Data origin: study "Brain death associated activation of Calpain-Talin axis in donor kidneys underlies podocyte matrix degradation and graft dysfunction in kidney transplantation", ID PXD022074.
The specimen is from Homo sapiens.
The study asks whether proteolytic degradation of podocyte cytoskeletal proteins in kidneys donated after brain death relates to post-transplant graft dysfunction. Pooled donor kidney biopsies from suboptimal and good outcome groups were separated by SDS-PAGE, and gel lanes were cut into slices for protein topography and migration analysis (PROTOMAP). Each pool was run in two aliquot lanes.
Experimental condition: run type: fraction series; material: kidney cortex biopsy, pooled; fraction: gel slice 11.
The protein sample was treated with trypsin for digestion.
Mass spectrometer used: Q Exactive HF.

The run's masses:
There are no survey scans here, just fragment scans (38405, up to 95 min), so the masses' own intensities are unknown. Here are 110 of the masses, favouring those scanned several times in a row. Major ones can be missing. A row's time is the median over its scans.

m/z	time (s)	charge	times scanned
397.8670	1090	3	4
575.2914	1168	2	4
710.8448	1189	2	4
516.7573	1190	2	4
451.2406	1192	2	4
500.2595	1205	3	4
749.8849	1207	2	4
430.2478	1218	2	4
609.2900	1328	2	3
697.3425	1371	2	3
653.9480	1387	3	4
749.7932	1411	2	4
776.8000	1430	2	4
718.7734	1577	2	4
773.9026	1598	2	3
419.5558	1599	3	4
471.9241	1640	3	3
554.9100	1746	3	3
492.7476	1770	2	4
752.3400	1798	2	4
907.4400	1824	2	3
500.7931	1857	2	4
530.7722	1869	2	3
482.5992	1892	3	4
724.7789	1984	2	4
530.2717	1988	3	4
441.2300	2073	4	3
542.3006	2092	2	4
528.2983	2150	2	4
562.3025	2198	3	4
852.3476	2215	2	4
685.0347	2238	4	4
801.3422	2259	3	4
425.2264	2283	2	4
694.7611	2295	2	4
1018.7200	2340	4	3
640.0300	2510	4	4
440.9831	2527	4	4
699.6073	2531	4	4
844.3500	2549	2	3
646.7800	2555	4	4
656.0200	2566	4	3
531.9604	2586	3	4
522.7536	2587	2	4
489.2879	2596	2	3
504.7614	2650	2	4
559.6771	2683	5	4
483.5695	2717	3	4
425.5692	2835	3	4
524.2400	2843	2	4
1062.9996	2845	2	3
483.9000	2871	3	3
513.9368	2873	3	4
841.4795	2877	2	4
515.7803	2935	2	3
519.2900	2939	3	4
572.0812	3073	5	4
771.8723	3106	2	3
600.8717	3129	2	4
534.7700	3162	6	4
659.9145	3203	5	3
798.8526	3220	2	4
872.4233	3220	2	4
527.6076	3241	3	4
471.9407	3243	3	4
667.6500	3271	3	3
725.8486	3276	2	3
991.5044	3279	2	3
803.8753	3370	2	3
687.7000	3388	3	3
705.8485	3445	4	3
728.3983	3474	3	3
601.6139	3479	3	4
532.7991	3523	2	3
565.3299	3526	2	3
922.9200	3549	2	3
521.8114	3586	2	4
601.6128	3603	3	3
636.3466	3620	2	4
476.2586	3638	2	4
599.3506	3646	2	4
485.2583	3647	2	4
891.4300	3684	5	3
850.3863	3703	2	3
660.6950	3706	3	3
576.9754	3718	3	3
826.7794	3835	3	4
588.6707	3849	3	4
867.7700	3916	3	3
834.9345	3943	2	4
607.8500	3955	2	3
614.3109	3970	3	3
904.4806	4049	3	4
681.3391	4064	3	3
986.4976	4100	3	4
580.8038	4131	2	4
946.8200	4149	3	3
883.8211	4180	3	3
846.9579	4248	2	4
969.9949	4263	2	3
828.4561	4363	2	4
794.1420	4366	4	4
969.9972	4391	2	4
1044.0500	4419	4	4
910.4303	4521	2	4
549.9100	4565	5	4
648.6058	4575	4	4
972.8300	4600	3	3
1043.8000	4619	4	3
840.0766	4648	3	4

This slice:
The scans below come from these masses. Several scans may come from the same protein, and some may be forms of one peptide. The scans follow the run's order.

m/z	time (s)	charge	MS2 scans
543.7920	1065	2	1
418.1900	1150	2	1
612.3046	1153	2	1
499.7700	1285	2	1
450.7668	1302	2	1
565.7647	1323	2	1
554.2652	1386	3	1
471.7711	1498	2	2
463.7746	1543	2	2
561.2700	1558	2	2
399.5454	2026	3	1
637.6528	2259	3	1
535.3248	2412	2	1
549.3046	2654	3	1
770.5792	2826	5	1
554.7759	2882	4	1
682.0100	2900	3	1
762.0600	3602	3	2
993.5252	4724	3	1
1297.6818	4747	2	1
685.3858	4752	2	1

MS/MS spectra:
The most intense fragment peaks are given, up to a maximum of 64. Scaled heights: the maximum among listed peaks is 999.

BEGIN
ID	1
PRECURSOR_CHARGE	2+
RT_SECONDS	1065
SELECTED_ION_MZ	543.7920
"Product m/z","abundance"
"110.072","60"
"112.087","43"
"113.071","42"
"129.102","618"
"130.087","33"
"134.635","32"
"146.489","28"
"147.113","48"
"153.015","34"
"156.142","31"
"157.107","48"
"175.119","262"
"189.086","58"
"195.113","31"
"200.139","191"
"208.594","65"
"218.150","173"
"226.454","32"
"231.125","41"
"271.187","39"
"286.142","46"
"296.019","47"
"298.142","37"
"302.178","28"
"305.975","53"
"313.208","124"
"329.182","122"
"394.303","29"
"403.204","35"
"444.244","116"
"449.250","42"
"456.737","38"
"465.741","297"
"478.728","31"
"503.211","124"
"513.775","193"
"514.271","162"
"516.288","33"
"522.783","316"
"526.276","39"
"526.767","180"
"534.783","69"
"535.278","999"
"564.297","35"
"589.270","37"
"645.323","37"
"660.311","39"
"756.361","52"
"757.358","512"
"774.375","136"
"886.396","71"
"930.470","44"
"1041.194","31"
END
Fragment ions: y1 +R = 175.119, y4 +VNQ = 516.288, y5 +E = 645.323, y6 +E = 774.375, y7 +R = 930.470, y7++ = 465.741, b2 +RR = 313.208, b7++ = 456.737, y1-H2O = 157.107, y6-H2O = 756.361, y6-NH3 = 757.358, parent-H2O++ = 534.783, parent-NH3++ = 535.278, immonium R-NH3 = 112.087
Suggested sequence: RREEVNQR
How sure: very strong, 99%
Competing matches: n/a
Protein: Nuclear receptor-binding protein (NRBP1, Q9UHY1)

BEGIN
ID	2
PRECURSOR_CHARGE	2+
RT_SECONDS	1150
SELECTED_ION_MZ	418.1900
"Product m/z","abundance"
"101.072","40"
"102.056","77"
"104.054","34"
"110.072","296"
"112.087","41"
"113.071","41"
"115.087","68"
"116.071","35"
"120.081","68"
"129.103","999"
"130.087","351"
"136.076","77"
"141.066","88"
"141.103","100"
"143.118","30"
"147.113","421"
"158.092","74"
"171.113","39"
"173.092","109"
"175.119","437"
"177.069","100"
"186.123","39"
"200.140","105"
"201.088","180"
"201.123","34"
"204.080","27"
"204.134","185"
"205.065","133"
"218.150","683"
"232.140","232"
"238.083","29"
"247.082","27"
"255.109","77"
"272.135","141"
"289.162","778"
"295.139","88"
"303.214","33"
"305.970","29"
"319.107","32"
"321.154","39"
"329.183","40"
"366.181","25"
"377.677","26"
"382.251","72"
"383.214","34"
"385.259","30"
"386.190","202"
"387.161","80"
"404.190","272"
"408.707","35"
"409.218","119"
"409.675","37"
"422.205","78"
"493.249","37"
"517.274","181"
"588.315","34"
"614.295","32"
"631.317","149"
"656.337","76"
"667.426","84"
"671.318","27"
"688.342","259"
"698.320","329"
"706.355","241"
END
Fragment ions: y1 +R = 175.119, y2 +N = 289.162, y3 +D = 404.190, y4 +L = 517.274, y5 +N = 631.317, y6 +G = 688.342, b2 +M(ox)G = 205.065, b3 +N = 319.107, y1-NH3 = 158.092, y2-NH3 = 272.135, y3-NH3 = 387.161, y5-NH3 = 614.295, y6-NH3 = 671.318, b2-CH4SO = 141.066, b3-CH4SO = 255.109, a2 = 177.069, parent-CH4SO++ = 386.190, parent-NH3++ = 409.675, immonium M = 104.054, immonium R-NH3 = 112.087
Suggested sequence: M(ox)GNLDNR
How sure: very strong, 99%
Competing matches: n/a
Protein: ATP-binding cassette sub-family D member 3 (ABCD3, P28288)

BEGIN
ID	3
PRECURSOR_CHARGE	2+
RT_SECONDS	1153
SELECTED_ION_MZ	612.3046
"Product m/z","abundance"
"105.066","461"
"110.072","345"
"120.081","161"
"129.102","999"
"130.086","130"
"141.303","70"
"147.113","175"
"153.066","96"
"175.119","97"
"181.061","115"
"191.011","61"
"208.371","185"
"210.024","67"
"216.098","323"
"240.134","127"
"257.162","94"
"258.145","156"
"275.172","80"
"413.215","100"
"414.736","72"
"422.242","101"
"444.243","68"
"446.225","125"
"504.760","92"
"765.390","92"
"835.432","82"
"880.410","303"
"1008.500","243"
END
Fragment ions: y1 +K = 147.113, y2 +Q = 275.172, y3 +F = 422.242, y6 +QNT = 765.390, y7 +D = 880.410, y8++ +K = 504.760, b2 +SQ = 216.098, y1-H2O = 129.102, y1-NH3 = 130.086, y2-H2O = 257.162, y2-NH3 = 258.145, immonium F = 120.081
Suggested sequence: SQKDQNTFQK
How sure: very strong, 99%
Competing matches: n/a
Protein: FAST kinase domain-containing protein 4 (TBRG4, Q969Z0)

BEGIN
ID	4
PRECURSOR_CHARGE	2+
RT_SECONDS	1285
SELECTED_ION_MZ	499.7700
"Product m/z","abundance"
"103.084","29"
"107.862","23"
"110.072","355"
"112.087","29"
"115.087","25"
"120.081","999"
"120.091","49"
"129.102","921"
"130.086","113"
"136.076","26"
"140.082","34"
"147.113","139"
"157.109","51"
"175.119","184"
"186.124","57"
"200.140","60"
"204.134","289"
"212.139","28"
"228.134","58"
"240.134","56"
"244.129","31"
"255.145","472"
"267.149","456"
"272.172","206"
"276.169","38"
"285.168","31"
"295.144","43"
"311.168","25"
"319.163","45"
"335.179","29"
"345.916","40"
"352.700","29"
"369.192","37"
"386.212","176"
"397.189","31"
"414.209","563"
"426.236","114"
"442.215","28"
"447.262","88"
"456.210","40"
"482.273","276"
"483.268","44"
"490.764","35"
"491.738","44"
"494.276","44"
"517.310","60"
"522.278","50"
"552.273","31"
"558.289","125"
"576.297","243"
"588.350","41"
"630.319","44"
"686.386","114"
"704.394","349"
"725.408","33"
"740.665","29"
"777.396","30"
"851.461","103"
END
Fragment ions: y1 +K = 147.113, y2 +G = 204.134, y3 +D = 319.163, y4 +K = 447.262, y5 +E = 576.297, y6 +K = 704.394, y6++ = 352.700, y7 +F = 851.461, y7++ = 426.236, b2 +FF = 295.144, y1-H2O = 129.102, y1-NH3 = 130.086, y2-H2O = 186.124, y5-H2O = 558.289, y6-H2O = 686.386, b6-H2O = 777.396, a2 = 267.149, parent-H2O++ = 490.764, internal KD = 244.129, internal FK = 276.169, immonium F = 120.081
Suggested sequence: FFKEKDGK
How sure: very strong, 99%
Competing matches: n/a
Protein: Golgi resident protein GCP60 (ACBD3, Q9H3P7)
Looks chimeric with: RVEHHDHAVVSGR, charge 3, m/z 500.26; its peaks: y1 = 175.119, y5 = 517.310, b4 = 522.278, y6 = 588.350, y7 = 725.408

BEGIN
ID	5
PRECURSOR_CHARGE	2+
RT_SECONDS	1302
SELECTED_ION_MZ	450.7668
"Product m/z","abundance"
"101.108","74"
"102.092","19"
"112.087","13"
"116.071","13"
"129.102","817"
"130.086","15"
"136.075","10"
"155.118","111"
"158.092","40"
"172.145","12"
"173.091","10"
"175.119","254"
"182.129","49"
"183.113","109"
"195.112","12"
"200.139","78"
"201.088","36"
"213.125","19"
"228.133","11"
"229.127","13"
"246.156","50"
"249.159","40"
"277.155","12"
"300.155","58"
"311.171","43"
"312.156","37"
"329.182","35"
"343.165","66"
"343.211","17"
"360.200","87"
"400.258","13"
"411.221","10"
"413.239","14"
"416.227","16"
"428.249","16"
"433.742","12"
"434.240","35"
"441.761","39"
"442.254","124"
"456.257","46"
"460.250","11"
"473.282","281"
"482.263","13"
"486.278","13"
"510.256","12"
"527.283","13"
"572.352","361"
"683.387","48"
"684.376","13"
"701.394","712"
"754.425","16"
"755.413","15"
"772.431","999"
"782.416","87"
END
Fragment ions: y1 +R = 175.119, y2 +A = 246.156, y3 +N = 360.200, y4 +I = 473.282, y5 +V = 572.352, y6 +E = 701.394, y7 +A = 772.431, b2 +KA = 200.139, b3 +E = 329.182, b4 +V = 428.249, y1-NH3 = 158.092, y2-NH3 = 229.127, y4-NH3 = 456.257, y6-H2O = 683.387, y7-H2O = 754.425, b2-H2O = 182.129, b2-NH3 = 183.113, b3-H2O = 311.171, b3-NH3 = 312.156, b4-NH3 = 411.221, a1 = 101.108, a2 = 172.145, a4 = 400.258, parent-H2O++ = 441.761, parent-NH3++ = 442.254, internal AE-CO = 173.091, internal AE = 201.088, internal IN = 228.133, internal AEV = 300.155, internal AEVI = 413.239, immonium R-NH3 = 112.087
Suggested sequence: KAEVINAR
How sure: very strong, 99%
Competing matches: n/a
Protein: Glutathione hydrolase 1 proenzyme (GGT1, P19440) (or a close relative)

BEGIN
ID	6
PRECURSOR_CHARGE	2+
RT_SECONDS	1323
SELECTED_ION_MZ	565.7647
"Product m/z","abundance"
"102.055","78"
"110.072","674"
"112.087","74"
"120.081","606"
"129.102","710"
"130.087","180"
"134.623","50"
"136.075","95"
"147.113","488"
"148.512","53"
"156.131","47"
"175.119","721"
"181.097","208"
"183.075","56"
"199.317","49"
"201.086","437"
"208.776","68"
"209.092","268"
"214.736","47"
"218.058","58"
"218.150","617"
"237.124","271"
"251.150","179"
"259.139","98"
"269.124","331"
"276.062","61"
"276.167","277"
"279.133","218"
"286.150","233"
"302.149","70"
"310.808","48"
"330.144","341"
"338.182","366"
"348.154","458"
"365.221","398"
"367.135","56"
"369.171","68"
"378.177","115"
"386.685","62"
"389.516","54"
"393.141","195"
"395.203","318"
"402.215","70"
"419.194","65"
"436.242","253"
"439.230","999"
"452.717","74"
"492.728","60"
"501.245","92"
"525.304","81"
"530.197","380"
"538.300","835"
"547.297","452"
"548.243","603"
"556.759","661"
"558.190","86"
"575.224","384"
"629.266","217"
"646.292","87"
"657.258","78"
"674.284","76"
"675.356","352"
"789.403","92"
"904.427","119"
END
Fragment ions: y1 +R = 175.119, y2 +T = 276.167, y3 +Y = 439.230, y4 +V = 538.300, y5 +H = 675.356, y5++ = 338.182, y6 +N = 789.403, y6++ = 395.203, y7 +D = 904.427, y7++ = 452.717, y8++ +P = 501.245, y2-NH3 = 259.139, y8-NH3++ = 492.728, b2-H2O = 209.092, b5-H2O = 575.224, b6-H2O = 674.284, a1 = 102.055, parent-H2O++ = 556.759, internal DNH = 367.135, immonium H = 110.072, immonium R-NH3 = 112.087, immonium Y = 136.075
Suggested sequence: EPDNHVYTR
How sure: very strong, 99%
Competing matches: n/a
Protein: Glutathione hydrolase 1 proenzyme (GGT1, P19440) (or a close relative)

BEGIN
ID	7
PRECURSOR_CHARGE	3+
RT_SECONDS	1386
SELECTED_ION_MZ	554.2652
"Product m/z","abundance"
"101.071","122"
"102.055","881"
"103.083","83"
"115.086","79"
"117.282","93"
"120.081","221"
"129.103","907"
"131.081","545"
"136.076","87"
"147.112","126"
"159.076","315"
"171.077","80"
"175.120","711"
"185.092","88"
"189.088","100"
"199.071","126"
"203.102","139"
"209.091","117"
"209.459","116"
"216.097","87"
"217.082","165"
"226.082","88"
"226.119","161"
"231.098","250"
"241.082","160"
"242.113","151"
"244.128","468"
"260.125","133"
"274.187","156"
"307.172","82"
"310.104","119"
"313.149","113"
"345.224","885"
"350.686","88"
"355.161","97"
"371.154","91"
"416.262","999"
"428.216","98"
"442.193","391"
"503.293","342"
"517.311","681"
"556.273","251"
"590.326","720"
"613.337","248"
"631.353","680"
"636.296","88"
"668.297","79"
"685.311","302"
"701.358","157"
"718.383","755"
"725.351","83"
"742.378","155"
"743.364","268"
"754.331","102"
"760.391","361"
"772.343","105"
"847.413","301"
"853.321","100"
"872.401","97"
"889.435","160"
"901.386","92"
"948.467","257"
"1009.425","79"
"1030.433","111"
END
Fragment ions: y1 +R = 175.120, y2 +V = 274.187, y3 +A = 345.224, y4 +A = 416.262, y5 +T = 517.311, y6 +N = 631.353, y7 +E = 760.391, y8 +E = 889.435, b2 +KD = 244.128, b4 +PS = 428.216, b5 +Q = 556.273, b6 +E = 685.311, b7 +S = 772.343, b8 +E = 901.386, b9 +E = 1030.433, y6-H2O = 613.337, y6-H2O++ = 307.172, y7-H2O = 742.378, y7-NH3 = 743.364, y8-NH3 = 872.401, b2-H2O = 226.119, b6-NH3 = 668.297, b7-H2O = 754.331, b8-H2O++ = 442.193, internal PS = 185.092, internal ES-CO = 189.088, internal ES-H2O = 199.071, internal SQ = 216.097, internal ES = 217.082, internal PSQ = 313.149, immonium Q = 101.071, immonium E = 102.055
Suggested sequence: KDPSQESEENTAAVR
How sure: very strong, 99%
Competing matches: n/a
Protein: Na(+)/dicarboxylate cotransporter 3 (SLC13A3, Q8WWT9)

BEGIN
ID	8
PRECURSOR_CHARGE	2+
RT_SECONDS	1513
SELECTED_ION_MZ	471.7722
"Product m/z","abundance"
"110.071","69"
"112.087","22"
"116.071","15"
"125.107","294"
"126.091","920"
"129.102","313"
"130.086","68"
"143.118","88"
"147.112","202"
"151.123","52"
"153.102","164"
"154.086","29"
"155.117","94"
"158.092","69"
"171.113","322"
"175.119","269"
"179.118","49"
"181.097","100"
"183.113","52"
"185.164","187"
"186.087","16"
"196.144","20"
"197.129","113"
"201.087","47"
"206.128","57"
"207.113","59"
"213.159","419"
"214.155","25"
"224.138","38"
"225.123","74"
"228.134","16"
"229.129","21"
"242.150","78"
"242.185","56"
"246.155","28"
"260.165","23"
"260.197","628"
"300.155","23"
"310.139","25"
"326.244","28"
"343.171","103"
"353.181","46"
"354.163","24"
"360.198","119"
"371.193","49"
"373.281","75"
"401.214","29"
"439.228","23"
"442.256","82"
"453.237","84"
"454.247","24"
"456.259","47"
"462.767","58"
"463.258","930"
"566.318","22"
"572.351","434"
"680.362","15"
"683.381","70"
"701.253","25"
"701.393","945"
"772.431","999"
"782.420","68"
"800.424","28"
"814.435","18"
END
Compared with scan 5, the neutral mass is about 42.01 Da heavier. Recurring here: that scan's y1, y2, y3, y5, y6 and y7. Moved by the same mass: that scan's b2 to 242.150, b3 to 371.193.
Fragment ions: y1 +R = 175.119, y2 +A = 246.155, y3 +N = 360.198, y5 +VI = 572.351, y6 +E = 701.393, y7 +A = 772.431, b1 +(ac)-K = 171.113, b2 +A = 242.150, b3 +E = 371.193, y1-NH3 = 158.092, y2-NH3 = 229.129, y3-NH3 = 343.171, y4-NH3 = 456.259, y6-H2O = 683.381, b2-H2O = 224.138, b2-NH3 = 225.123, b3-H2O = 353.181, b3-NH3 = 354.163, b4-NH3 = 453.237, b5-NH3 = 566.318, b6-NH3 = 680.362, a1 = 143.118, a2 = 214.155, parent-H2O++ = 462.767, parent-NH3++ = 463.258, internal VI-CO = 185.164, internal NA = 186.087, internal AE = 201.087, internal VI = 213.159, internal IN = 228.134, internal AEV = 300.155, immonium R-NH3 = 112.087
Suggested sequence: (ac)-KAEVINAR
How sure: strong, 90%
Competing matches: n/a
Protein: Glutathione hydrolase 1 proenzyme (GGT1, P19440) (or a close relative)

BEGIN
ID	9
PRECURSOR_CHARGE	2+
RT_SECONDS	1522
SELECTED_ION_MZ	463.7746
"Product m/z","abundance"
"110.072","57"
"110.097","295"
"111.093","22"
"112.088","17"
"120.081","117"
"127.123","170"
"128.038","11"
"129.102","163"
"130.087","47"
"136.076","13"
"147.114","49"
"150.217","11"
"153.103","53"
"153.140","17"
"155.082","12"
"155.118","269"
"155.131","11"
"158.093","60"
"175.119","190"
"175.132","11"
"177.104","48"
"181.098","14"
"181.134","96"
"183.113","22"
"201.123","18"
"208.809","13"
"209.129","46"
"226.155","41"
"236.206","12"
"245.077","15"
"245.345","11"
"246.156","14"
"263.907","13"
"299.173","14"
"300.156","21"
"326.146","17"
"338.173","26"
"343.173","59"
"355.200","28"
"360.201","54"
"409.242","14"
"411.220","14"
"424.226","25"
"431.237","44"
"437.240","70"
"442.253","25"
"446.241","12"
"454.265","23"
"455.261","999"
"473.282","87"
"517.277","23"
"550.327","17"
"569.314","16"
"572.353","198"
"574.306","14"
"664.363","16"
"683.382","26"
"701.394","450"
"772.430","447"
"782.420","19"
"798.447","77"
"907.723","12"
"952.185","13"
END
Compared with scan 5, the neutral mass is about 26.02 Da heavier. Recurring here: scan 5's y1, y2, y3, y4, y5, y6 and y7. Moved by the same mass: that scan's b2 to 226.155, b3 to 355.200, b4 to 454.265.
Fragment ions: y1 +R = 175.119, y2 +A = 246.156, y3 +N = 360.201, y4 +I = 473.282, y5 +V = 572.353, y6 +E = 701.394, y7 +A = 772.430, b1 +(+26)-K = 155.118, b2 +A = 226.155, b3 +E = 355.200, b4 +V = 454.265, y1-NH3 = 158.093, y3-NH3 = 343.173, y6-H2O = 683.382, b2-NH3 = 209.129, b3-NH3 = 338.173, b4-NH3 = 437.240, b5-NH3 = 550.327, b6-NH3 = 664.363, a1 = 127.123, parent-NH3++ = 455.261, internal INA = 299.173, internal AEV = 300.156, immonium R-NH3 = 112.088
Suggested sequence: (+26)-KAEVINAR
How sure: strong, 90%
Competing matches: n/a
Protein: Glutathione hydrolase 1 proenzyme (GGT1, P19440) (or a close relative)

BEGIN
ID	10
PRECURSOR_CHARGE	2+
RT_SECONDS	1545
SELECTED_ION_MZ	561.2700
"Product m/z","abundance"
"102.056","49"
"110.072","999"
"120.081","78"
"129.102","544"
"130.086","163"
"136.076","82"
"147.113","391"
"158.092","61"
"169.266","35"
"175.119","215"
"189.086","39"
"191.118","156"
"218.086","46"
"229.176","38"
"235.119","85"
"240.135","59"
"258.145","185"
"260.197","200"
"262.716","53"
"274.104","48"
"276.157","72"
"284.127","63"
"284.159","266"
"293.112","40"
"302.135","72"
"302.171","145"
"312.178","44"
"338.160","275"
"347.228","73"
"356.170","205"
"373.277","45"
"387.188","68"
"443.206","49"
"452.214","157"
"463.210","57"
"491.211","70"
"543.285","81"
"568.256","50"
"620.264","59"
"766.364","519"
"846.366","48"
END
Fragment ions: y1 +K = 147.113, y2 +E = 276.157, y4 +YE = 568.256, y6 +PT = 766.364, y7++ +H = 452.214, b3 +AFH = 356.170, b7 = 846.366, y1-H2O = 129.102, y1-NH3 = 130.086, y2-H2O = 258.145, y3-H2O = 387.188, y7-H2O++ = 443.206, b3-H2O = 338.160, a2 = 191.118, internal HP = 235.119, internal YE = 293.112, internal PTYE = 491.211, immonium E = 102.056, immonium H = 110.072, immonium F = 120.081, immonium Y = 136.076
Suggested sequence: AFHPTYEEK
How sure: moderate, 80%
Competing matches: n/a
Protein: Golgi resident protein GCP60 (ACBD3, Q9H3P7), if the peptide is right

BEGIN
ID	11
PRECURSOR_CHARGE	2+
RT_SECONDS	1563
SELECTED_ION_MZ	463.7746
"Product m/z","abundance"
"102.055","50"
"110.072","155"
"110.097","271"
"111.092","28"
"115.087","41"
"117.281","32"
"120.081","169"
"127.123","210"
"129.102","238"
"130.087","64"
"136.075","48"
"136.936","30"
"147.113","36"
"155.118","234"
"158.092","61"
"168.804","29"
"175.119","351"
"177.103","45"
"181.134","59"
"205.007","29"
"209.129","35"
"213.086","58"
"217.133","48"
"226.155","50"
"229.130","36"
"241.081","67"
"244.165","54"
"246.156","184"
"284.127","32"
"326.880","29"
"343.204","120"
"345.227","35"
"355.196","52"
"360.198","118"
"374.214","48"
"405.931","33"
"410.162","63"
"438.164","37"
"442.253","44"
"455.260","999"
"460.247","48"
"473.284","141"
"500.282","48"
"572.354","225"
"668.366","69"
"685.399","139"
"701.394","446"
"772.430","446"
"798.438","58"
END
Same precursor as scan 9. The peaks in common include that scan's b3, y1, y2, y3, y4, y5, y6 and y7.
Fragment ions: y1 +R = 175.119, y2 +A = 246.156, y3 +N = 360.198, y4 +I = 473.284, y5 +V = 572.354, y6 +E = 701.394, y7 +A = 772.430, b1 +(+26)-K = 155.118, b2 +A = 226.155, b3 +E = 355.196, y1-NH3 = 158.092, y2-NH3 = 229.130, b2-NH3 = 209.129, a1 = 127.123, parent-NH3++ = 455.260, immonium E = 102.055
Suggested sequence: (+26)-KAEVINAR
How sure: strong, 90%
Competing matches: n/a
Protein: Glutathione hydrolase 1 proenzyme (GGT1, P19440) (or a close relative)

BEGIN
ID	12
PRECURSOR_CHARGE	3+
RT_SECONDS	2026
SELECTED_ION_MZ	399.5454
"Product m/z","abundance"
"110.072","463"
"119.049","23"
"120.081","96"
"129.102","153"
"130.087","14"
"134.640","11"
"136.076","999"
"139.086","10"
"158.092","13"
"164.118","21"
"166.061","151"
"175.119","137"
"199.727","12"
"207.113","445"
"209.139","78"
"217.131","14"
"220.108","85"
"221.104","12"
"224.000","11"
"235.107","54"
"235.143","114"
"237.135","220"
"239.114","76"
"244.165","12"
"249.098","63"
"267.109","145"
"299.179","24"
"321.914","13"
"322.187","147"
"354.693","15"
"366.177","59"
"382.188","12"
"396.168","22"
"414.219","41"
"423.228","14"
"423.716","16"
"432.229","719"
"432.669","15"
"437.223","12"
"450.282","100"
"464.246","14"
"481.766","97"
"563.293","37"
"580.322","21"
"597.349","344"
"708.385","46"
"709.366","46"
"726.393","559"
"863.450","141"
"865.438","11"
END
Fragment ions: y1 +R = 175.119, y2 +F = 322.187, y3 +K = 450.282, y4 +F = 597.349, y4++ = 299.179, y5 +E = 726.393, y6 +H = 863.450, y6++ = 432.229, y7++ +V = 481.766, y8++ +Y = 563.293, b2 +AY = 235.107, y1-NH3 = 158.092, y3-NH3++ = 217.131, y4-NH3 = 580.322, y5-H2O = 708.385, y5-NH3 = 709.366, y5-H2O++ = 354.693, y6-H2O++ = 423.228, y6-NH3++ = 423.716, a2 = 207.113, internal VH-CO = 209.139, internal VH = 237.135, internal HE-CO = 239.114, internal HE-H2O = 249.098, internal HE = 267.109, internal VHE = 366.177, immonium H = 110.072, immonium F = 120.081, immonium Y = 136.076
Suggested sequence: AYVHEFKFR
How sure: very strong, 99%
Competing matches: n/a
Protein: Aminopeptidase B (RNPEP, Q9H4A4)

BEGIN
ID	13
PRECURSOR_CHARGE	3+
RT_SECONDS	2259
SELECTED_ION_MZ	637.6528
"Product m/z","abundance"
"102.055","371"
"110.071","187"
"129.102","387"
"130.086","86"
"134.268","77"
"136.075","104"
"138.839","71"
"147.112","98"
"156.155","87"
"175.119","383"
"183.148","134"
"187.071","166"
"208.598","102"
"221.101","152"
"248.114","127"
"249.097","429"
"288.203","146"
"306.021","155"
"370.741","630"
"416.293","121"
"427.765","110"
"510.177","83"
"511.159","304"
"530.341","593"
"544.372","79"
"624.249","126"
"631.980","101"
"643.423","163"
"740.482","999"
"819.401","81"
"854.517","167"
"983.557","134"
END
Fragment ions: y1 +R = 175.119, y2 +L = 288.203, y3 +K = 416.293, y4 +N = 530.341, y5 +L = 643.423, y6 +P = 740.482, y6++ = 370.741, y7 +N = 854.517, y7++ = 427.765, y8 +E = 983.557, b2-H2O = 248.114, b2-NH3 = 249.097, b4-H2O = 510.177, b4-NH3 = 511.159, b5-NH3 = 624.249, parent-NH3+++ = 631.980, internal GE = 187.071, immonium E = 102.055, immonium H = 110.071
Suggested sequence: QHM(ox)DITGEENPLNKLR
How sure: very strong, 99%
Competing matches: n/a
Protein: Aminopeptidase B (RNPEP, Q9H4A4)

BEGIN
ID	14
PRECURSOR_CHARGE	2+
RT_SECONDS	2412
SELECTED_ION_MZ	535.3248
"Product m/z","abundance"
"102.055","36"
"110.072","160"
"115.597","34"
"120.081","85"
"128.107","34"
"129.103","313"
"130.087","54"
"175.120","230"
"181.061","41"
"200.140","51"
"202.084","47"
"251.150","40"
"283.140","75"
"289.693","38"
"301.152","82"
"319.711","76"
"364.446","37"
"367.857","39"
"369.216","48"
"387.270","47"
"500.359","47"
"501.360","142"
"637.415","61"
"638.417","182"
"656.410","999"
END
Fragment ions: -
Suggested sequence: none found

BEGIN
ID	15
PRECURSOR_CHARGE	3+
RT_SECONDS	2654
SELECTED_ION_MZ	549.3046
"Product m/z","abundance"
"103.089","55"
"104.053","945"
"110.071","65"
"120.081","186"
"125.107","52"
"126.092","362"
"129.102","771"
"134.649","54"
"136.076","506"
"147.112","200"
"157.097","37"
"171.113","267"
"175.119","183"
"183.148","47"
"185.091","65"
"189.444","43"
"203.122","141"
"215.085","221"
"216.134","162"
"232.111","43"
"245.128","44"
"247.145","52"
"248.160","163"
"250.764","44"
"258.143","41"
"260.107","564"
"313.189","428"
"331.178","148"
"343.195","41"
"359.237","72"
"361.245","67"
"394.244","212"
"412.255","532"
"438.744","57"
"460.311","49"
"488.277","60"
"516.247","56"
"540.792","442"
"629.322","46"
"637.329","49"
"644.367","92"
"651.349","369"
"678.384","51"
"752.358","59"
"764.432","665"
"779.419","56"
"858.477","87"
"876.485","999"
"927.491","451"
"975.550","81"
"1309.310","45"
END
Fragment ions: y1 +K = 147.112, y2 +T = 248.160, y3 +L = 361.245, y4 +V = 460.311, y6 +SM = 678.384, y8 +PT = 876.485, y8++ = 438.744, y9 +V = 975.550, y9++ = 488.277, y12++ +PSK = 644.367, b3 +AGM = 260.107, y1-H2O = 129.102, y6-NH3++ = 331.178, y8-H2O = 858.477, a3 = 232.111, internal VPSK = 412.255, internal PTSMV = 516.247, immonium M = 104.053
Suggested sequence: AGMVPSKVPTSMVLTK
How sure: very strong, 99%
Competing matches: n/a
Protein: Mitochondrial antiviral-signaling protein (MAVS, Q7Z434)

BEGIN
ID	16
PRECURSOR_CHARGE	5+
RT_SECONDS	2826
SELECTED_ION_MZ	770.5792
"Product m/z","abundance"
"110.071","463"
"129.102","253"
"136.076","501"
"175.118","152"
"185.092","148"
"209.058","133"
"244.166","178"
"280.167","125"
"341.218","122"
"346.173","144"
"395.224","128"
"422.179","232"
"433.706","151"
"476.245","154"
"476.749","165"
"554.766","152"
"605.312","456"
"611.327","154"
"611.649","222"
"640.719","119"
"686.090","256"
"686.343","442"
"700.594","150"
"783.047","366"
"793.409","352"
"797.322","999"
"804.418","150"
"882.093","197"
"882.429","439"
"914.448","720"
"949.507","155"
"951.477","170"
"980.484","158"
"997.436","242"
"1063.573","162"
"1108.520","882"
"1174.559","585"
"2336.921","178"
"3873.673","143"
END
Fragment ions: y1 +R = 175.118, y3 +SC(cam) = 422.179, y6 +PYN(deam) = 797.322, y8 +SI = 997.436, y22+++ = 783.047, y25+++ +PSL = 882.093, y26+++ +P = 914.448, b8++ = 433.706, b10 +LE = 1108.520, b10++ = 554.766, b28+++ = 951.477, b29+++ +S = 980.484, internal PS = 185.092, internal PPSL = 395.224, immonium H = 110.071, immonium Y = 136.076, y25+++ iso1 = 882.429
Suggested sequence: TSDRPPDPLEPPSLPAERPGPPTPAAAHSIPYN(deam)SC(cam)R
How sure: strong, 85%
Competing matches: n/a
Protein: Mitochondrial antiviral-signaling protein (MAVS, Q7Z434)

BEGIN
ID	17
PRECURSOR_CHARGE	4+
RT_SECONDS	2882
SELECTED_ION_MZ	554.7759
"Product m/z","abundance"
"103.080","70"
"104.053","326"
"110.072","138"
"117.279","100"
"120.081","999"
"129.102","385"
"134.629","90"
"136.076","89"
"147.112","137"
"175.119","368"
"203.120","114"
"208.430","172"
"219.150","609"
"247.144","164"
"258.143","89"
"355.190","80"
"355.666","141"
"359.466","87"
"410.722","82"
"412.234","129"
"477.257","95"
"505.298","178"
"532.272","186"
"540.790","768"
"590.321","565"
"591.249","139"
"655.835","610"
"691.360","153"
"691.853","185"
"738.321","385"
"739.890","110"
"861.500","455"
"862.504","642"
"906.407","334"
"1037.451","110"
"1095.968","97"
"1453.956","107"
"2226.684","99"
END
Fragment ions: y1 +R = 175.119, y7++ = 412.234, y9++ +QE = 540.790, y10++ +V = 590.321, y11++ +M = 655.835, y12++ +A = 691.360, y13++ +P = 739.890, b5 = 591.249, b6 +F = 738.321, b8 +PA = 906.407, b9 +M = 1037.451, y9-NH3++ = 532.272, immonium M = 104.053, immonium H = 110.072, immonium F = 120.081
Suggested sequence: DGFRDFPAMVQELHQGGRR
How sure: strong, 90%
Competing matches: n/a
Protein: Lysosomal alpha-glucosidase (GAA, P10253)

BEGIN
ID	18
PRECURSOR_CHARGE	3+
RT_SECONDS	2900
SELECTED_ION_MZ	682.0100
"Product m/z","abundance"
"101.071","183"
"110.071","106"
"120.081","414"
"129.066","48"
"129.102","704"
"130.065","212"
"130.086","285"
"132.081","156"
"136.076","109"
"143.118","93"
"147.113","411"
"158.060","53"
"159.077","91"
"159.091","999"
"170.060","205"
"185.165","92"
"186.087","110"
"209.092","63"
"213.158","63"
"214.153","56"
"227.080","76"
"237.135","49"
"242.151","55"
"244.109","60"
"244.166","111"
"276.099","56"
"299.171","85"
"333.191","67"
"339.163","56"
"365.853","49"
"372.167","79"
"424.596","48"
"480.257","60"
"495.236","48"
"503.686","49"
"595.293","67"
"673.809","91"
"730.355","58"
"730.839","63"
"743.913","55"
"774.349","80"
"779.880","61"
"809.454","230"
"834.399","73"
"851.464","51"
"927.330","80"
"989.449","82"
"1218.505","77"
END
Fragment ions: y1 +K = 147.113, y2 +W = 333.191, y3 +F = 480.257, y4 +D = 595.293, y7 +HQE = 989.449, y7++ = 495.236, y9 +ND = 1218.505, y10++ +K = 673.809, y11++ +L = 730.355, y12++ +V = 779.880, b2 +WG = 244.109, b3 +Q = 372.167, y1-H2O = 129.102, y1-NH3 = 130.086, internal IV-CO = 185.165, internal GQ = 186.087, internal IV = 213.158, internal QI-CO = 214.153, internal QI = 242.151, internal GQI = 299.171, immonium Q = 101.071, immonium H = 110.071, immonium F = 120.081, immonium W = 159.091
Suggested sequence: WGQIVLKNDHQEDFWK via the M+1 peak
How sure: very strong, 99%
Competing matches: n/a
Protein: Aminopeptidase B (RNPEP, Q9H4A4)

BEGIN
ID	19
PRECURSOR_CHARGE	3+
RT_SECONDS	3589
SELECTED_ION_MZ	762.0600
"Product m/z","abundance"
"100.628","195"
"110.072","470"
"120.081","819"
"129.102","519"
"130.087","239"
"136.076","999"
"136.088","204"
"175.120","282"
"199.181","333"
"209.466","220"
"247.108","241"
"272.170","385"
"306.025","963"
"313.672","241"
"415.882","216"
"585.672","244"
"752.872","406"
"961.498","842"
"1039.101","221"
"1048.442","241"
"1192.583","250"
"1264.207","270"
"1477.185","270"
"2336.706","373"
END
Fragment ions: -
Suggested sequence: not identified

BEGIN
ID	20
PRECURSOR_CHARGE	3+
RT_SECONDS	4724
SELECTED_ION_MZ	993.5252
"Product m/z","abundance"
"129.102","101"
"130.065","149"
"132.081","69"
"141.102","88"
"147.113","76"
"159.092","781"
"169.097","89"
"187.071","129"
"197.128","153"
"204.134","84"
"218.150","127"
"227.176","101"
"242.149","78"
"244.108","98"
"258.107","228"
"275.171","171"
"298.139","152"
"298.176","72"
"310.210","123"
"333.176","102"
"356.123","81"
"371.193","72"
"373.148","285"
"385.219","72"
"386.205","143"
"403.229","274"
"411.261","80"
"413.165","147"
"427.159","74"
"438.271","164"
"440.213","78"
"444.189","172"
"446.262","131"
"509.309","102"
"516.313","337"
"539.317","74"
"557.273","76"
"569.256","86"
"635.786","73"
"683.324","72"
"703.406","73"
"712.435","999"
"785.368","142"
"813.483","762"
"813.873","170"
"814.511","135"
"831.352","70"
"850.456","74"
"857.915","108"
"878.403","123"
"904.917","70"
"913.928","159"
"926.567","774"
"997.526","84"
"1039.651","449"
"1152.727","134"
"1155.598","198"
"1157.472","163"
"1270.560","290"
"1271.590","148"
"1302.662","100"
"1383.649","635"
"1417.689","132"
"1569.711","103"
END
Fragment ions: y1 +K = 147.113, y2 +G = 204.134, y3 +A = 275.171, y4 +Q = 403.229, y5 +L = 516.313, y7 +PV = 712.435, y8 +T = 813.483, y9 +I = 926.567, y10 +L = 1039.651, y11 +L = 1152.727, b10 = 1157.472, b11 +L = 1270.560, b11++ = 635.786, b12 +L = 1383.649, b13 +W = 1569.711, b13++ = 785.368, b14++ +G = 813.873, b15++ +E = 878.403, b16++ +A = 913.928, y1-H2O = 129.102, y4-H2O = 385.219, y4-NH3 = 386.205, b12-H2O++ = 683.324, b16-H2O++ = 904.917, internal GE = 187.071, internal PV = 197.128, internal LL = 227.176, internal QL = 242.149, internal WG = 244.108, internal GEA = 258.107, internal TPV = 298.176, internal PVL = 310.210, internal GEAL = 371.193, internal WGE = 373.148, internal ITPV = 411.261, internal PVLQ = 438.271, internal WGEA = 444.189, internal PVLQA = 509.309, immonium W = 159.092
Suggested sequence: DSSTWTVDHQLLWGEALLITPVLQAGK
How sure: very strong, 99%
Competing matches: n/a
Protein: Lysosomal alpha-glucosidase (GAA, P10253)
Looks chimeric with: VGDPAEDFGTFFSAVIDAK, charge 2, m/z 993.48; its peaks: y2 = 218.150, y3 = 333.176, b5 = 440.213, y4 = 446.262, b6 = 569.256, b8 = 831.352, y11 = 1155.598, y12 = 1302.662, y13 = 1417.689

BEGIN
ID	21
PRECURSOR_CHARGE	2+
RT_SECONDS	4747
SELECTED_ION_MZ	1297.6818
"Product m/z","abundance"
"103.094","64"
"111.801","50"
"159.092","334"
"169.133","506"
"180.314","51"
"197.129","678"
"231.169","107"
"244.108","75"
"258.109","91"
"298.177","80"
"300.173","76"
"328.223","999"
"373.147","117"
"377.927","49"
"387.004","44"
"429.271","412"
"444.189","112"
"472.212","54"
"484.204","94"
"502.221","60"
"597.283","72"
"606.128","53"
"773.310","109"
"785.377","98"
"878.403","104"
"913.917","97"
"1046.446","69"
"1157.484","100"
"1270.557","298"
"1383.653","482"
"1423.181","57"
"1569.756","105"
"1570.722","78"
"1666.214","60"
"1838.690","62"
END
Relative to scan 20, the neutral mass is about 384.20 Da lighter. The peaks in common include scan 20's b10, b11, b12, b13++, b15++ and b16++. Shifted by that mass: scan 20's y7 to 328.223 (y3 here), y8 to 429.271 (y4 here).
Fragment ions: y2 +VL = 231.169, y3 +P = 328.223, y4 +T = 429.271, b10 = 1157.484, b11 +L = 1270.557, b12 +L = 1383.653, b13 +W = 1569.756, b13++ = 785.377, b15++ +GE = 878.403, b16++ +A = 913.917, internal PV-CO = 169.133, internal PV = 197.129, internal WG = 244.108, internal GEA = 258.109, internal TPV = 298.177, internal LW = 300.173, internal WGE = 373.147, internal WGEA = 444.189, immonium W = 159.092
Suggested sequence: DSSTWTVDHQLLWGEALLITPVL
How sure: strong, 90%
Competing matches: n/a
Protein: Lysosomal alpha-glucosidase (GAA, P10253)

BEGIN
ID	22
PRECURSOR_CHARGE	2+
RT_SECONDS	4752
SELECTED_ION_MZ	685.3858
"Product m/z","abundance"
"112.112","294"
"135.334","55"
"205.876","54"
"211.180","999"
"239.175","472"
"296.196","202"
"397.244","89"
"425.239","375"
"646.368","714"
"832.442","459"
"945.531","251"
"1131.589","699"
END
Fragment ions: y6 = 646.368, y7 +W = 832.442, y8 +L = 945.531, y10 +GE = 1131.589, b2 +(+26)-VL = 239.175, b3 +G = 296.196, b4 +E = 425.239, a2 = 211.180, a4 = 397.244
Suggested sequence: (+26)-VLGELWPLFGGR
How sure: very weak, 35%
Competing matches: n/a
Protein: ATP-binding cassette sub-family D member 3 (ABCD3, P28288), if the peptide is right

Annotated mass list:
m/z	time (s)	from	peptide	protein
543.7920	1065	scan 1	RREEVNQR	NRBP1
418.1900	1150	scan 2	M(ox)GNLDNR	ABCD3
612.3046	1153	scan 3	SQKDQNTFQK	TBRG4
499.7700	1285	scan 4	FFKEKDGK	ACBD3
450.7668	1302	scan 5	KAEVINAR	GGT1 (or a close relative)
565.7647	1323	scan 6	EPDNHVYTR	GGT1 (or a close relative)
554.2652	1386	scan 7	KDPSQESEENTAAVR	SLC13A3
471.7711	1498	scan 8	(ac)-KAEVINAR	GGT1 (or a close relative)
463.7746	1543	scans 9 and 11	(+26)-KAEVINAR	GGT1 (or a close relative)
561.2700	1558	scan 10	AFHPTYEEK (uncertain)	ACBD3, if the peptide is right
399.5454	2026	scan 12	AYVHEFKFR	RNPEP
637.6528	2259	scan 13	QHM(ox)DITGEENPLNKLR	RNPEP
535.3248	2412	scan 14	not assigned	-
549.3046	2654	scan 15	AGMVPSKVPTSMVLTK	MAVS
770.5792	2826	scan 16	TSDRPPDPLEPPSLPAERPGPPTPAAAHSIPYN(deam)SC(cam)R	MAVS
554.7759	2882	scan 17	DGFRDFPAMVQELHQGGRR	GAA
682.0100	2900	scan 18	WGQIVLKNDHQEDFWK via the M+1 peak	RNPEP
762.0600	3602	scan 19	not assigned	-
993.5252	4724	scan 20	DSSTWTVDHQLLWGEALLITPVLQAGK	GAA
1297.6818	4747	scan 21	DSSTWTVDHQLLWGEALLITPVL	GAA
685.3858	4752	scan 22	(+26)-VLGELWPLFGGR (only a guess)	ABCD3, if the peptide is right

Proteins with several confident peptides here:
- Scans 5, 6, 8, 9 and 11: 2 peptides of Glutathione hydrolase 1 proenzyme (GGT1, P19440). These scans cover residues 32-40 and 100-107 of its 569 residues. Each could also come from a close relative.
- Scans 12, 13 and 18: 3 peptides of Aminopeptidase B (RNPEP, Q9H4A4). These scans cover residues 381-396, 440-448 and 575-590 of its 650 residues.
- Scans 15 and 16: 2 peptides of Mitochondrial antiviral-signaling protein (MAVS, Q7Z434). These scans cover residues 99-134 and 356-371 of its 540 residues.
- Scans 17, 20 and 21: 3 peptides of Lysosomal alpha-glucosidase (GAA, P10253). These scans cover residues 419-437 and 734-760 of its 952 residues.